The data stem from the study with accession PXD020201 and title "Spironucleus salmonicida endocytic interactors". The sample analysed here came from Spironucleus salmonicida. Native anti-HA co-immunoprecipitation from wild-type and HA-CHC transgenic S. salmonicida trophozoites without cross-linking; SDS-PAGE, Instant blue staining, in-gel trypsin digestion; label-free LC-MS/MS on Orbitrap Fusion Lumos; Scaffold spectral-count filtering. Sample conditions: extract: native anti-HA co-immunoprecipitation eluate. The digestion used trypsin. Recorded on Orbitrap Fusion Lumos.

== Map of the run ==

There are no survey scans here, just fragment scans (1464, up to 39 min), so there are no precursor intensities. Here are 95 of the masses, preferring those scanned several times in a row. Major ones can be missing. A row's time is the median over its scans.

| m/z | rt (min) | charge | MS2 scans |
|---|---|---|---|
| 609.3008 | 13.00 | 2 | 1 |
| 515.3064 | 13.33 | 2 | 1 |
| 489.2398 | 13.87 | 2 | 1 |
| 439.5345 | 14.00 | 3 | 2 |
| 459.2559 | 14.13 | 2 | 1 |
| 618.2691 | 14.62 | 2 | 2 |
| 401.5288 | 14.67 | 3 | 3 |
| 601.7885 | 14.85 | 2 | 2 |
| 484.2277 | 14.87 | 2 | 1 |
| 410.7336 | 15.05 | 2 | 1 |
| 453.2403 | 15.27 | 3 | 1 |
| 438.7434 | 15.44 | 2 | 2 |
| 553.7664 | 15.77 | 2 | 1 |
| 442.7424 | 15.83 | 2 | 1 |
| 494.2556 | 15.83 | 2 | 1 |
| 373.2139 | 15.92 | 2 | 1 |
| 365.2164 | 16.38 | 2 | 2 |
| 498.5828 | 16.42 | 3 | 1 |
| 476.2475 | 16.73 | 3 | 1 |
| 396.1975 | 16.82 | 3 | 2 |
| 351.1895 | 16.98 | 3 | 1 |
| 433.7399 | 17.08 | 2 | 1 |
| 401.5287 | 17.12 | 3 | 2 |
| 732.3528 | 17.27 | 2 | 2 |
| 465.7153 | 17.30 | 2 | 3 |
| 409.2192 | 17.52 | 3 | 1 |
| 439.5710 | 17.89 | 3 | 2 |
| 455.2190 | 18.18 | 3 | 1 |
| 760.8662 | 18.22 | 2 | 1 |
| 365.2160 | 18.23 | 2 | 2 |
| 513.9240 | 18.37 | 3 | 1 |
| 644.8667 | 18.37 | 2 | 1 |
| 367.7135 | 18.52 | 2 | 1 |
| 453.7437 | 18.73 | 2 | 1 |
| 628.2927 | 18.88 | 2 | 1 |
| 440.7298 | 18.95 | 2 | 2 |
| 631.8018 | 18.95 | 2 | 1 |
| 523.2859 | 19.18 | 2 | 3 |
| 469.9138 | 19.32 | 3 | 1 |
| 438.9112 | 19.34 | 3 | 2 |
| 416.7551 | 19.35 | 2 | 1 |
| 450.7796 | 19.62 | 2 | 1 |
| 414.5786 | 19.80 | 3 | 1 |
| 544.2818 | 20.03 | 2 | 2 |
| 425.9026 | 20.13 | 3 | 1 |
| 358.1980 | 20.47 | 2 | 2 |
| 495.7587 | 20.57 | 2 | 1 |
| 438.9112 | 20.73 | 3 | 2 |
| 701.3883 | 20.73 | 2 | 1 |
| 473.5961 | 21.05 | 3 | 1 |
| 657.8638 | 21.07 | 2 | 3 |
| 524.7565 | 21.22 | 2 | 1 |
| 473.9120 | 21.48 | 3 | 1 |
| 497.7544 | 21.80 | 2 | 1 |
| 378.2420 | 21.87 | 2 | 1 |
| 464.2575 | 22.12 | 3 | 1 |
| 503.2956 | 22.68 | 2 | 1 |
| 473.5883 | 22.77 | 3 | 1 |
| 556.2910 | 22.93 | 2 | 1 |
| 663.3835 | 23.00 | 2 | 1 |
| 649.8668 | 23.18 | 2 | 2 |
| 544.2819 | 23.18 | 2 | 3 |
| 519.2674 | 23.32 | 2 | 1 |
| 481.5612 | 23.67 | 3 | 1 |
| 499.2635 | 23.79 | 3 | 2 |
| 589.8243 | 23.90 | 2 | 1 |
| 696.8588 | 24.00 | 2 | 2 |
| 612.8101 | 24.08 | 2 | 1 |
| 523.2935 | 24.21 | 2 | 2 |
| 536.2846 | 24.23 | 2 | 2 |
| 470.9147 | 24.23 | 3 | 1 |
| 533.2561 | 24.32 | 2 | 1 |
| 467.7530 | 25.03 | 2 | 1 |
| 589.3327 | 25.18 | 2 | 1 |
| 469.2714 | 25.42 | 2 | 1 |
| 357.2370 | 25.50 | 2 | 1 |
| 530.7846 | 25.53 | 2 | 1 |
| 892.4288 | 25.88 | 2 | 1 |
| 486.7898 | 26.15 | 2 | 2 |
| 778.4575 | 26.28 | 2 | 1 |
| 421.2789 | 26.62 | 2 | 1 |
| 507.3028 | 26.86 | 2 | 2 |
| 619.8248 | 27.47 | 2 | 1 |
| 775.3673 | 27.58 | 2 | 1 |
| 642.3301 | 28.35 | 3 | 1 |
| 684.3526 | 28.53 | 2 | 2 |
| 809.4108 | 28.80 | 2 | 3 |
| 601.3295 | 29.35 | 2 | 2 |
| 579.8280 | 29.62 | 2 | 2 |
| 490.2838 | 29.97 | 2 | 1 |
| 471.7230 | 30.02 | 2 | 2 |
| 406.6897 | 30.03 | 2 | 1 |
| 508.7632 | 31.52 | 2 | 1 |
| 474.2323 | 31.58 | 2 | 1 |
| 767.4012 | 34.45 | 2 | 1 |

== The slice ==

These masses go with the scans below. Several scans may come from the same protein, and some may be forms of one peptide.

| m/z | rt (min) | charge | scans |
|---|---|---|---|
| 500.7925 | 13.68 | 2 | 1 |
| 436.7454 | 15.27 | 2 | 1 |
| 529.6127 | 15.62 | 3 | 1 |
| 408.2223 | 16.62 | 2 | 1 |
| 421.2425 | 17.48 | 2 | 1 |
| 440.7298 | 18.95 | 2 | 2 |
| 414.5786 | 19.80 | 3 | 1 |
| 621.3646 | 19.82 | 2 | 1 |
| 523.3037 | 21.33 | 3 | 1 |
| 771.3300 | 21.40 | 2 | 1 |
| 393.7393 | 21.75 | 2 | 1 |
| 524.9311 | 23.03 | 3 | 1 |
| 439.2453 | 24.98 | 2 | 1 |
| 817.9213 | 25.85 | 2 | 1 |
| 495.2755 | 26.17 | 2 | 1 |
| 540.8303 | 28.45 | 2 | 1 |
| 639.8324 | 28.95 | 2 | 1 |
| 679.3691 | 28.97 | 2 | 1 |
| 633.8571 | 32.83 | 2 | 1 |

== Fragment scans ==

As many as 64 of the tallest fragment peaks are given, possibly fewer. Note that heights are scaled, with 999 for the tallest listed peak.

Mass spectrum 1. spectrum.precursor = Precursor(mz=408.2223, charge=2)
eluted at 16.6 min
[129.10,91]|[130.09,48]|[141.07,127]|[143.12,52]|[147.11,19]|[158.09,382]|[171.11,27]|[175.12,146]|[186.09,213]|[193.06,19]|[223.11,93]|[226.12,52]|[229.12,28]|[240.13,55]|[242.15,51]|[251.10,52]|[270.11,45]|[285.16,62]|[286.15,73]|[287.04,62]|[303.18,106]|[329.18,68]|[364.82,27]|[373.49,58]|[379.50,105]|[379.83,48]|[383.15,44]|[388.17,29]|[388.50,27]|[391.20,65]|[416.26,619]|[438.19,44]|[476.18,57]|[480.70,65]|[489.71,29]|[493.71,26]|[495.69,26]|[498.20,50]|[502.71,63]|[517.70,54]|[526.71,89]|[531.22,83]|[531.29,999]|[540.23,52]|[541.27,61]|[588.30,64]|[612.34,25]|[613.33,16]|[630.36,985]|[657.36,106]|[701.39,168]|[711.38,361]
Peptide call: NAVDLQR, probability 98%
From: KIF-binding protein (SS50377_10891, V6LX32)
Peak labels: 143.12 -> int. AV-CO, 158.09 -> a2, 171.11 -> int. AV, 175.12 -> y1, 186.09 -> b2, 229.12 -> int. DL, 242.15 -> int. LQ, 285.16 -> b3, 286.15 -> y2-NH3, 303.18 -> y2, 416.26 -> y3, 531.29 -> y4, 612.34 -> y5-H2O, 613.33 -> y5-NH3, 630.36 -> y5, 701.39 -> y6

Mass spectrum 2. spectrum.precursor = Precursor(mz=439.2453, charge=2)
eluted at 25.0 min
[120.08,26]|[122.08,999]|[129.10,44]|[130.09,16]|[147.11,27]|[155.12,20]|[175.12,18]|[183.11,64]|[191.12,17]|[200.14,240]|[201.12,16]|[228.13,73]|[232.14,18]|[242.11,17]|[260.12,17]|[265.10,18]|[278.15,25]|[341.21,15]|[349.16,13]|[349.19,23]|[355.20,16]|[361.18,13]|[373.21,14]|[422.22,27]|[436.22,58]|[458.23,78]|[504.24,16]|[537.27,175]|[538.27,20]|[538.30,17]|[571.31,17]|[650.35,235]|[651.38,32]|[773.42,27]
Peptide call: NLITSAMK, probability 98%
From: Uncharacterized protein (SS50377_13341, V6LS67)
Peak labels: 129.10 -> y1-H2O, 130.09 -> y1-NH3, 147.11 -> y1, 200.14 -> a2, 228.13 -> b2, 242.11 -> int. TSA-H2O, 260.12 -> int. TSA, 278.15 -> y2, 341.21 -> b3, 349.19 -> y3, 373.21 -> int. ITSA, 436.22 -> y4, 537.27 -> y5, 650.35 -> y6

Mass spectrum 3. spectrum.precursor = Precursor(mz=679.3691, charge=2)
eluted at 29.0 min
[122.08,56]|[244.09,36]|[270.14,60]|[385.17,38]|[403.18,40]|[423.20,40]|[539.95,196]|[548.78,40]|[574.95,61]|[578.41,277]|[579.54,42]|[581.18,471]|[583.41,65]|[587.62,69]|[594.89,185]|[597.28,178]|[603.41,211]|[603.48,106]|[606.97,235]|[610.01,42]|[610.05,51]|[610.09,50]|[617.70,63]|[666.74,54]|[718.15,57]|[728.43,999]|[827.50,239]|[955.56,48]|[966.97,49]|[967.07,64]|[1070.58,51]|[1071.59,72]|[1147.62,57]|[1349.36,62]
Peptide call: SSLDQVPLELTR, probability 90%
From: Outer dynein arm-docking complex subunit 4 (SS50377_18182, V6LDJ5)
Peak labels: 270.14 -> b3-H2O, 385.17 -> b4-H2O, 403.18 -> b4, 728.43 -> y6, 827.50 -> y7, 955.56 -> y8, 1070.58 -> y9

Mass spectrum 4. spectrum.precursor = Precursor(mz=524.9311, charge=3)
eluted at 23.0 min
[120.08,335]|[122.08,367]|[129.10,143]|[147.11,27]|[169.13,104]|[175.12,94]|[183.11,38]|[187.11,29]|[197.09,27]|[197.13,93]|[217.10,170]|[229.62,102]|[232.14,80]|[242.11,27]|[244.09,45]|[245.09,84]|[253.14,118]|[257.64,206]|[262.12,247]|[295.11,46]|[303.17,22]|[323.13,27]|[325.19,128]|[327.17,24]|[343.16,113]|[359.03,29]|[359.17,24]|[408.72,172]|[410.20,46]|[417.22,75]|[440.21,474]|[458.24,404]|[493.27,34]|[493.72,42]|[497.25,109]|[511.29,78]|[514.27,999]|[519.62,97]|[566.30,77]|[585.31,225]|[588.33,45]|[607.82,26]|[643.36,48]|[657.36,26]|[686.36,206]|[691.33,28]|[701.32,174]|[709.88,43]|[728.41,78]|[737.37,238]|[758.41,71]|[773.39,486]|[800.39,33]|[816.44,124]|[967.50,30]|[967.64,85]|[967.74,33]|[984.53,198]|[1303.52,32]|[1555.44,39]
Peptide call: FNPVQDVSTAPNQR, probability 99%
From: Uncharacterized protein (SS50377_18348, V6LEB8)
Peak labels: 120.08 -> immonium F, 169.13 -> int. PV-CO, 175.12 -> y1, 187.11 -> int. VS, 197.13 -> int. PV, 244.09 -> int. QD, 245.09 -> b2-NH3, 257.64 -> y4++, 262.12 -> b2, 303.17 -> y2, 325.19 -> int. PVQ, 343.16 -> int. VQD, 359.17 -> b3, 417.22 -> y3, 440.21 -> int. PVQD, 458.24 -> b4, 497.25 -> y4-NH3, 514.27 -> y4, 585.31 -> y5, 686.36 -> y6, 701.32 -> b6, 773.39 -> y7, 800.39 -> b7

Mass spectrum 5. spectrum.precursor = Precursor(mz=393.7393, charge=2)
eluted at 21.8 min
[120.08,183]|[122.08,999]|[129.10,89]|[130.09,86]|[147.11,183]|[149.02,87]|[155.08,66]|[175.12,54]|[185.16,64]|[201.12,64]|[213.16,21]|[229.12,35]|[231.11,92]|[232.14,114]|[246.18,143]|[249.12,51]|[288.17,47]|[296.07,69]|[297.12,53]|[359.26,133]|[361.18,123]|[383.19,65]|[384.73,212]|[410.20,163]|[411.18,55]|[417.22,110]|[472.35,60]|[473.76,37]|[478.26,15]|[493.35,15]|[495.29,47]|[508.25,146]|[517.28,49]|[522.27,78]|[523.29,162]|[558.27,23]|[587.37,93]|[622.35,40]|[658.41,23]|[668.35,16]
Peptide call: QADLLVK, probability 99%
From: Uncharacterized protein (SS50377_18348, V6LEB8)
Peak labels: 129.10 -> y1-H2O, 130.09 -> y1-NH3, 147.11 -> y1, 246.18 -> y2, 297.12 -> b3-H2O, 359.26 -> y3, 384.73 -> parent-H2O++, 410.20 -> b4-H2O, 411.18 -> b4-NH3, 472.35 -> y4, 523.29 -> b5-H2O, 587.37 -> y5, 622.35 -> b6-H2O, 658.41 -> y6

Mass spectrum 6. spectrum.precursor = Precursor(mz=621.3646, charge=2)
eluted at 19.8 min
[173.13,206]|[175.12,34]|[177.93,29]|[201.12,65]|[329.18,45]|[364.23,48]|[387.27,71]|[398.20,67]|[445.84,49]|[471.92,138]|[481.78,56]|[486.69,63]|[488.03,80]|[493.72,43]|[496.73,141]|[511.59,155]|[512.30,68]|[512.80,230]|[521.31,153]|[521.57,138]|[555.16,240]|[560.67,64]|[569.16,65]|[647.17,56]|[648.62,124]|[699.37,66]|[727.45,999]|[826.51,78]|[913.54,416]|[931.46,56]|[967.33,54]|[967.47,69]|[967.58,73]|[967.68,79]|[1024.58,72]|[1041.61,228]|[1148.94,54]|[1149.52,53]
Peptide call: TVQSVPKDIVR, probability 99%
From: Uncharacterized protein (SS50377_14251, V6LY23)
Peak labels: 173.13 -> a2, 175.12 -> y1, 201.12 -> b2, 329.18 -> b3, 364.23 -> y6++, 387.27 -> y3, 398.20 -> b4-H2O, 512.30 -> y9-H2O++, 512.80 -> y9-NH3++, 521.31 -> y9++, 727.45 -> y6, 826.51 -> y7, 913.54 -> y8, 1024.58 -> y9-NH3, 1041.61 -> y9

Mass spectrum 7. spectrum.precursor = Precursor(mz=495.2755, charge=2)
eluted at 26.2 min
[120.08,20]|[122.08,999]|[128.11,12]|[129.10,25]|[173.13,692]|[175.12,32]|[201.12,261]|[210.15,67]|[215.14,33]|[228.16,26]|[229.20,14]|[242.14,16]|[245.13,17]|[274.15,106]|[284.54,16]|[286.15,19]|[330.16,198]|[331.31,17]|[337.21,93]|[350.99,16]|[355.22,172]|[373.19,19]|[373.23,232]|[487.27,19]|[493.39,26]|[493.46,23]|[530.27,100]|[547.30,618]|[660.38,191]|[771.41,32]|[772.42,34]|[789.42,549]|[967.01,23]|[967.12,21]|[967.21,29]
Peptide call: TVEIPFQR, probability 80%
From: KIF-binding protein (SS50377_10891, V6LX32), if the peptide is right
Peak labels: 120.08 -> immonium F, 173.13 -> a2, 175.12 -> y1, 201.12 -> b2, 245.13 -> int. PF, 274.15 -> y4++, 286.15 -> y2-NH3, 330.16 -> b3, 373.19 -> int. PFQ, 530.27 -> y4-NH3, 547.30 -> y4, 660.38 -> y5, 771.41 -> y6-H2O, 789.42 -> y6

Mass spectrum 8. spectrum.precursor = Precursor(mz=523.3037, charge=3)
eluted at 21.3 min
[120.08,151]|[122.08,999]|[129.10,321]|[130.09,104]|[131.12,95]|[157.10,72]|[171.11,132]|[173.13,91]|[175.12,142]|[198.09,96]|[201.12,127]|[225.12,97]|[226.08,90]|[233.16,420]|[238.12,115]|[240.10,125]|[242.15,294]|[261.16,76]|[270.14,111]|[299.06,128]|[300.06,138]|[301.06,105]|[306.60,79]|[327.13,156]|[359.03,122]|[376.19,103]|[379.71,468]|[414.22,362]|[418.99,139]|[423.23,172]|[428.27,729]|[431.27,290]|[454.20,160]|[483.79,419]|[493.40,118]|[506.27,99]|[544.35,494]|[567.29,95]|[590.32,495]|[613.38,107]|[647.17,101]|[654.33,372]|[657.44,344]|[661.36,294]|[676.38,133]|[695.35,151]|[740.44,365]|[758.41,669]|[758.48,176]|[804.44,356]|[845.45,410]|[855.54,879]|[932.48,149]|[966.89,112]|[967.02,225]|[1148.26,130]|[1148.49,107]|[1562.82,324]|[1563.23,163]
Peptide call: QNTQLQPTLIKQR, probability 98%
From: Uncharacterized protein (SS50377_10306, V6M029)
Peak labels: 175.12 -> y1, 226.08 -> b2-NH3, 327.13 -> b3-NH3, 428.27 -> y7++, 431.27 -> y3, 454.20 -> b4-H2O, 483.79 -> y8-NH3++, 544.35 -> y4, 567.29 -> b5-H2O, 657.44 -> y5, 695.35 -> b6-H2O, 758.48 -> y6, 855.54 -> y7

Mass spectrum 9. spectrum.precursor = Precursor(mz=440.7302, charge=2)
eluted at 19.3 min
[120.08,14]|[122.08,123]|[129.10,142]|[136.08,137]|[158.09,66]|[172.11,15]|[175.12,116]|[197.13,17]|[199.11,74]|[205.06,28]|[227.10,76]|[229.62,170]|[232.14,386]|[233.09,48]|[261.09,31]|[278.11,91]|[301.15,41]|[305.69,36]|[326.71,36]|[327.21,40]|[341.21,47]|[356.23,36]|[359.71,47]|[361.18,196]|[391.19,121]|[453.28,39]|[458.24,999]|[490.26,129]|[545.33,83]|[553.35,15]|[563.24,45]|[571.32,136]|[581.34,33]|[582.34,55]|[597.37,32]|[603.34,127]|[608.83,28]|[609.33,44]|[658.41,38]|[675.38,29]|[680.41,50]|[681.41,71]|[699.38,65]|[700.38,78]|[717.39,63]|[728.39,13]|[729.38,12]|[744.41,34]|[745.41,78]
Peptide call: YNIVSER, probability 98%
From: glycine--tRNA ligase (SS50377_13082, V6LQR6)
Peak labels: 136.08 -> immonium Y, 158.09 -> y1-NH3, 175.12 -> y1, 261.09 -> b2-NH3, 278.11 -> b2, 391.19 -> b3, 490.26 -> b4, 603.34 -> y5, 699.38 -> y6-H2O, 717.39 -> y6

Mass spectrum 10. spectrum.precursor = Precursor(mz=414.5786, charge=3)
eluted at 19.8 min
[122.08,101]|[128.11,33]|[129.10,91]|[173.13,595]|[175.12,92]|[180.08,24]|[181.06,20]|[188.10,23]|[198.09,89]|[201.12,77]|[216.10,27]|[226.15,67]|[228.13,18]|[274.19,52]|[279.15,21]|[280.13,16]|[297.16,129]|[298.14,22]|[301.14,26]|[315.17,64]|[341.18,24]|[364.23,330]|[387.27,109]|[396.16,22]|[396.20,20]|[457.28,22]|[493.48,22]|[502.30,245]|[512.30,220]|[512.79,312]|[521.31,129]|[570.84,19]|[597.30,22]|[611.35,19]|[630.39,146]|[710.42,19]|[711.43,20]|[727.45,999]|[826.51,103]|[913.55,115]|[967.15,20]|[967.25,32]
Same neutral mass as scan 6, at another charge and at about the same time. The peaks in common include that scan's b2, y1, y3, y6, y6++, y7, y8 and y9++.
Peptide call: TVQSVPKDIVR, probability 99%
From: Uncharacterized protein (SS50377_14251, V6LY23)
Peak labels: 173.13 -> a2, 175.12 -> y1, 188.10 -> int. QS-CO, 198.09 -> int. QS-H2O, 201.12 -> b2, 216.10 -> int. QS, 226.15 -> int. PK, 228.13 -> int. VQ, 274.19 -> y2, 297.16 -> int. VQS-H2O, 315.17 -> int. VQS, 341.18 -> int. PKD, 364.23 -> y6++, 387.27 -> y3, 457.28 -> y8++, 502.30 -> y4, 512.30 -> y9-H2O++, 512.79 -> y9-NH3++, 521.31 -> y9++, 570.84 -> y10++, 630.39 -> y5, 710.42 -> y6-NH3, 727.45 -> y6, 826.51 -> y7, 913.55 -> y8

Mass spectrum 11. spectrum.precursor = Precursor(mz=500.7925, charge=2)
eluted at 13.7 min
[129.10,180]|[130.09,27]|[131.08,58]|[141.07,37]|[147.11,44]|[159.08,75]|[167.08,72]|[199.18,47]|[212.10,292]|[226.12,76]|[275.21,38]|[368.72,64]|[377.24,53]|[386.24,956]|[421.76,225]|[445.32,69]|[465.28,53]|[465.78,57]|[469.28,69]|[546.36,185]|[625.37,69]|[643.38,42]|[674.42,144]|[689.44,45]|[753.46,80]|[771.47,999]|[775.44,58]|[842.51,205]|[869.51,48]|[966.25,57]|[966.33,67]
Peptide call: ASAPQTGLKK, probability 99%
From: Uncharacterized protein (SS50377_18348, V6LEB8)
Peak labels: 129.10 -> y1-H2O, 130.09 -> y1-NH3, 131.08 -> a2, 141.07 -> b2-H2O, 147.11 -> y1, 159.08 -> b2, 212.10 -> b3-H2O, 226.12 -> int. PQ, 275.21 -> y2, 377.24 -> y7-H2O++, 386.24 -> y7++, 421.76 -> y8++, 445.32 -> y4, 465.28 -> y9++, 465.78 -> y9++ iso1, 546.36 -> y5, 625.37 -> int. PQTGLK, 674.42 -> y6, 753.46 -> y7-H2O, 771.47 -> y7, 842.51 -> y8

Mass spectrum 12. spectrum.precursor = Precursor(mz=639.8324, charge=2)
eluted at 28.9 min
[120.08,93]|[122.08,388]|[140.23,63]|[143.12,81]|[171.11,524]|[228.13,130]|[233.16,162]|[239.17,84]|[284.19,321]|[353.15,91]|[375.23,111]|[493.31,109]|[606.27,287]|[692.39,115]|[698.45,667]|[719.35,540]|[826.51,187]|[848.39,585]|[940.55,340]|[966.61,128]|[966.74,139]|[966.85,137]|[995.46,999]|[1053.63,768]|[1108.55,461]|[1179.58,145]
Peptide call: VALFELENSEK, probability 99%
From: KIF-binding protein (SS50377_10891, V6LX32)
Peak labels: 120.08 -> immonium F, 143.12 -> a2, 171.11 -> b2, 284.19 -> b3, 606.27 -> y5, 719.35 -> y6, 848.39 -> y7, 995.46 -> y8, 1108.55 -> y9, 1179.58 -> y10

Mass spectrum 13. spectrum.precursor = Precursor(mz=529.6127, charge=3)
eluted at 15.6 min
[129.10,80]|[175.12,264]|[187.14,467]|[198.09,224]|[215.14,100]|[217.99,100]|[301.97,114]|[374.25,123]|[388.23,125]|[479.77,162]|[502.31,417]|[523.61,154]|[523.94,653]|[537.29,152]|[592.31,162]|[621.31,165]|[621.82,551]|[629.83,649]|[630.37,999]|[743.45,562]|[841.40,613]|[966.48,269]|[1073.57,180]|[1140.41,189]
Peptide call: QSIGQDNTIQQAKR, probability 99%
From: Uncharacterized protein (SS50377_13341, V6LS67)
Peak labels: 175.12 -> y1, 187.14 -> int. TI-CO, 198.09 -> b2-H2O, 215.14 -> int. TI, 374.25 -> y3, 479.77 -> y8++, 502.31 -> y4, 523.61 -> parent-H2O+++, 537.29 -> y9++, 592.31 -> y10-H2O++, 621.31 -> y11-NH3++, 629.83 -> y11++, 630.37 -> y5, 743.45 -> y6, 1073.57 -> y9

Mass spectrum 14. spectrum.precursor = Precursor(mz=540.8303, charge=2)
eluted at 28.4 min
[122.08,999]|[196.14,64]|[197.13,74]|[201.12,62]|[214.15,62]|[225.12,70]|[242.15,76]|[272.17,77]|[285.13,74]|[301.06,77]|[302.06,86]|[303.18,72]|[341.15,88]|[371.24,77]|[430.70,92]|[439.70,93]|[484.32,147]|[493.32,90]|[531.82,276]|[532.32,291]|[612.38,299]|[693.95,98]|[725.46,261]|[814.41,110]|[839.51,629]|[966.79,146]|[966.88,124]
Peptide call: QINLQLVPR, probability 99%
From: CHY zinc finger domain-containing protein (SS50377_16186, V6LJJ4)
Peak labels: 197.13 -> int. VP, 214.15 -> a2, 225.12 -> b2-NH3, 242.15 -> b2, 272.17 -> y2, 371.24 -> y3, 484.32 -> y4, 531.82 -> parent-H2O++, 532.32 -> parent-H2O++ iso1, 612.38 -> y5, 725.46 -> y6, 839.51 -> y7

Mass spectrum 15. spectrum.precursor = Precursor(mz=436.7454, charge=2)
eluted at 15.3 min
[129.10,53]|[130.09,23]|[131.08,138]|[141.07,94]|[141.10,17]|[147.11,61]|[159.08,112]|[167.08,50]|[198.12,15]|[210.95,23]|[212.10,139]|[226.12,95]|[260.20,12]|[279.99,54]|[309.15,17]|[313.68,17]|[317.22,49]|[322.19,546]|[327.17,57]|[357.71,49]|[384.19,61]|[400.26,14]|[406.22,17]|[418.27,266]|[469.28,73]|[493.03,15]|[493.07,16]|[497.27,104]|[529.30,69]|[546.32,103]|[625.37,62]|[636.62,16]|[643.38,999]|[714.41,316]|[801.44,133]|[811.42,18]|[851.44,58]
Relative to scan 11, the neutral mass is about 128.09 Da lighter. Recurring here: that scan's b2 and y1. Shifted by that mass, divided by the ion's charge: that scan's y4 to 317.22 (y3 here), y5 to 418.27 (y4 here), y6 to 546.32 (y5 here), y7 to 643.38 (y6 here), y7++ to 322.19 (y6++ here).
Peptide call: ASAPQTGLK, probability 99%
From: Uncharacterized protein (SS50377_18348, V6LEB8)
Peak labels: 129.10 -> y1-H2O, 130.09 -> y1-NH3, 131.08 -> a2, 141.07 -> b2-H2O, 147.11 -> y1, 159.08 -> b2, 198.12 -> int. PQ-CO, 212.10 -> b3-H2O, 226.12 -> int. PQ, 260.20 -> y2, 309.15 -> b4-H2O, 313.68 -> y6-NH3++, 317.22 -> y3, 322.19 -> y6++, 327.17 -> b4, 357.71 -> y7++, 384.19 -> int. SAPQ, 400.26 -> y4-H2O, 418.27 -> y4, 497.27 -> int. PQTGL, 529.30 -> y5-NH3, 546.32 -> y5, 625.37 -> y6-H2O, 643.38 -> y6, 714.41 -> y7, 801.44 -> y8

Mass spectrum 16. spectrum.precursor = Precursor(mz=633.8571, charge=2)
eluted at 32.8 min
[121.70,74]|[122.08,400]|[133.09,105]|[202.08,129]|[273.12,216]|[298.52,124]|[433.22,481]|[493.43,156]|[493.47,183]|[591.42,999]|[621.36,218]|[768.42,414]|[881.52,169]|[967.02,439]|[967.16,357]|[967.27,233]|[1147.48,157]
Peptide call: NSALIFPYTLK, probability 99%
From: Uncharacterized protein (SS50377_10306, V6M029)
Peak labels: 202.08 -> b2, 273.12 -> b3, 621.36 -> y5, 768.42 -> y6, 881.52 -> y7

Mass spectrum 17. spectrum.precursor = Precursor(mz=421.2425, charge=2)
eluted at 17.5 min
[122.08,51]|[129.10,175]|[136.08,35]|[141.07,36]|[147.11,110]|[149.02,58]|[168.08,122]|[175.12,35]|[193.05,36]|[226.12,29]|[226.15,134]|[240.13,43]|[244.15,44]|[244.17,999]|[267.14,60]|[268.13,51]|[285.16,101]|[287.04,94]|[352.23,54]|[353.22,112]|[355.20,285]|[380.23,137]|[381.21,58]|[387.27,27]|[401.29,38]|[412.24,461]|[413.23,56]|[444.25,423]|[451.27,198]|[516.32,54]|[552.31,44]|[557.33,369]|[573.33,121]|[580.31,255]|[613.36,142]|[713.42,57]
Peptide call: QGVIAEPK, probability 99%
From: Outer dynein arm-docking complex subunit 4 (SS50377_18182, V6LDJ5)
Peak labels: 129.10 -> y1-H2O, 147.11 -> y1, 168.08 -> b2-H2O, 226.15 -> y2-H2O, 244.17 -> y2, 267.14 -> b3-H2O, 268.13 -> b3-NH3, 285.16 -> b3, 355.20 -> y3-H2O, 380.23 -> b4-H2O, 381.21 -> b4-NH3, 412.24 -> parent-H2O++, 444.25 -> y4, 451.27 -> b5-H2O, 557.33 -> y5, 580.31 -> b6-H2O, 713.42 -> y7

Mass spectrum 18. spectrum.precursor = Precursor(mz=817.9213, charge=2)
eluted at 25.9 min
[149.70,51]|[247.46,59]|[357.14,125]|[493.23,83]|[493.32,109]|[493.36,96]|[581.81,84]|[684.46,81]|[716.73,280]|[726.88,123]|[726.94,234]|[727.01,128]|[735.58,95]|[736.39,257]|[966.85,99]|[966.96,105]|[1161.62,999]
Peptide call: VSEGTPSQISFNQLK, probability 60%
From: DNA polymerase sigma (SS50377_15255, V6LJN9), if the peptide is right
Peak labels: 736.39 -> y6, 1161.62 -> y10

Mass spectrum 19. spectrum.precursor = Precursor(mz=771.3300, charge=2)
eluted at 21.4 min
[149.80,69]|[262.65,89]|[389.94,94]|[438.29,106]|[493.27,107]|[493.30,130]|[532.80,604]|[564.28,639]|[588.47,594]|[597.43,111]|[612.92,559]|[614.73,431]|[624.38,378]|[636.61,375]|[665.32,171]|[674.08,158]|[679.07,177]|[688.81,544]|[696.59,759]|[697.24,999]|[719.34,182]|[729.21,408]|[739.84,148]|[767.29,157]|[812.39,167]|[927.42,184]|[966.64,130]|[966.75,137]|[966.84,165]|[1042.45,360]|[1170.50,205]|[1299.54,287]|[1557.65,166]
Peptide call: NQEQDDFTPYER, probability 99%
From: DNA polymerase sigma (SS50377_15255, V6LJN9)
Peak labels: 564.28 -> y4, 665.32 -> y5, 812.39 -> y6, 927.42 -> y7, 1042.45 -> y8, 1170.50 -> y9, 1299.54 -> y10

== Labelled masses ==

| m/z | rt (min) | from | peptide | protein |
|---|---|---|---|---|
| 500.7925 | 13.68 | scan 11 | ASAPQTGLKK | Uncharacterized protein (V6LEB8) |
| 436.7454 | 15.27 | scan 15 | ASAPQTGLK | Uncharacterized protein (V6LEB8) |
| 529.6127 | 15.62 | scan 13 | QSIGQDNTIQQAKR | Uncharacterized protein (V6LS67) |
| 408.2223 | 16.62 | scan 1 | NAVDLQR | KIF-binding protein (V6LX32) |
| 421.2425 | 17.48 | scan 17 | QGVIAEPK | Outer dynein arm-docking complex subunit 4 (V6LDJ5) |
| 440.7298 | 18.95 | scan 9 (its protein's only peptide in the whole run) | YNIVSER | glycine--tRNA ligase (V6LQR6) (rests on one peptide) |
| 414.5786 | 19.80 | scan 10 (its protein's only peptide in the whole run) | TVQSVPKDIVR | Uncharacterized protein (V6LY23) (rests on one peptide) |
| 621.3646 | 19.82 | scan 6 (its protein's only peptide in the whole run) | TVQSVPKDIVR | Uncharacterized protein (V6LY23) (rests on one peptide) |
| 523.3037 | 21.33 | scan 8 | QNTQLQPTLIKQR | Uncharacterized protein (V6M029) |
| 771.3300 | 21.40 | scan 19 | NQEQDDFTPYER | DNA polymerase sigma (V6LJN9) |
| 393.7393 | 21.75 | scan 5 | QADLLVK | Uncharacterized protein (V6LEB8) |
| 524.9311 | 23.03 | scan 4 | FNPVQDVSTAPNQR | Uncharacterized protein (V6LEB8) |
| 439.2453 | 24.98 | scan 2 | NLITSAMK | Uncharacterized protein (V6LS67) |
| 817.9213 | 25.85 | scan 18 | VSEGTPSQISFNQLK (uncertain) | DNA polymerase sigma (V6LJN9), if the peptide is right |
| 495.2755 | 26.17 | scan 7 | TVEIPFQR (uncertain) | KIF-binding protein (V6LX32), if the peptide is right |
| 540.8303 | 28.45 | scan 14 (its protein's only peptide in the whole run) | QINLQLVPR | CHY zinc finger domain-containing protein (V6LJJ4) (rests on one peptide) |
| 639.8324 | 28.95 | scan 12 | VALFELENSEK | KIF-binding protein (V6LX32) |
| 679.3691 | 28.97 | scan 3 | SSLDQVPLELTR | Outer dynein arm-docking complex subunit 4 (V6LDJ5) |
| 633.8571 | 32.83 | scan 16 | NSALIFPYTLK | Uncharacterized protein (V6M029) |

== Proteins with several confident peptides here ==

- Scans 1 and 12: 2 peptides of KIF-binding protein (SS50377_10891, V6LX32). These scans cover residues 207-213 and 405-415 of its 534 residues. Scan 7 may belong here too.
- Scans 2 and 13: 2 peptides of Uncharacterized protein (SS50377_13341, V6LS67). These scans cover residues 469-490 of its 544 residues.
- Scans 3 and 17: 2 peptides of Outer dynein arm-docking complex subunit 4 (SS50377_18182, V6LDJ5). These scans cover residues 208-215 and 332-343 of its 596 residues.
- Scans 4, 5, 11 and 15: 4 peptides of Uncharacterized protein (SS50377_18348, V6LEB8). These scans cover residues 19-42 and 94-100 of its 350 residues.
- Scans 8 and 16: 2 peptides of Uncharacterized protein (SS50377_10306, V6M029). These scans cover residues 35-45 and 74-86 of its 459 residues.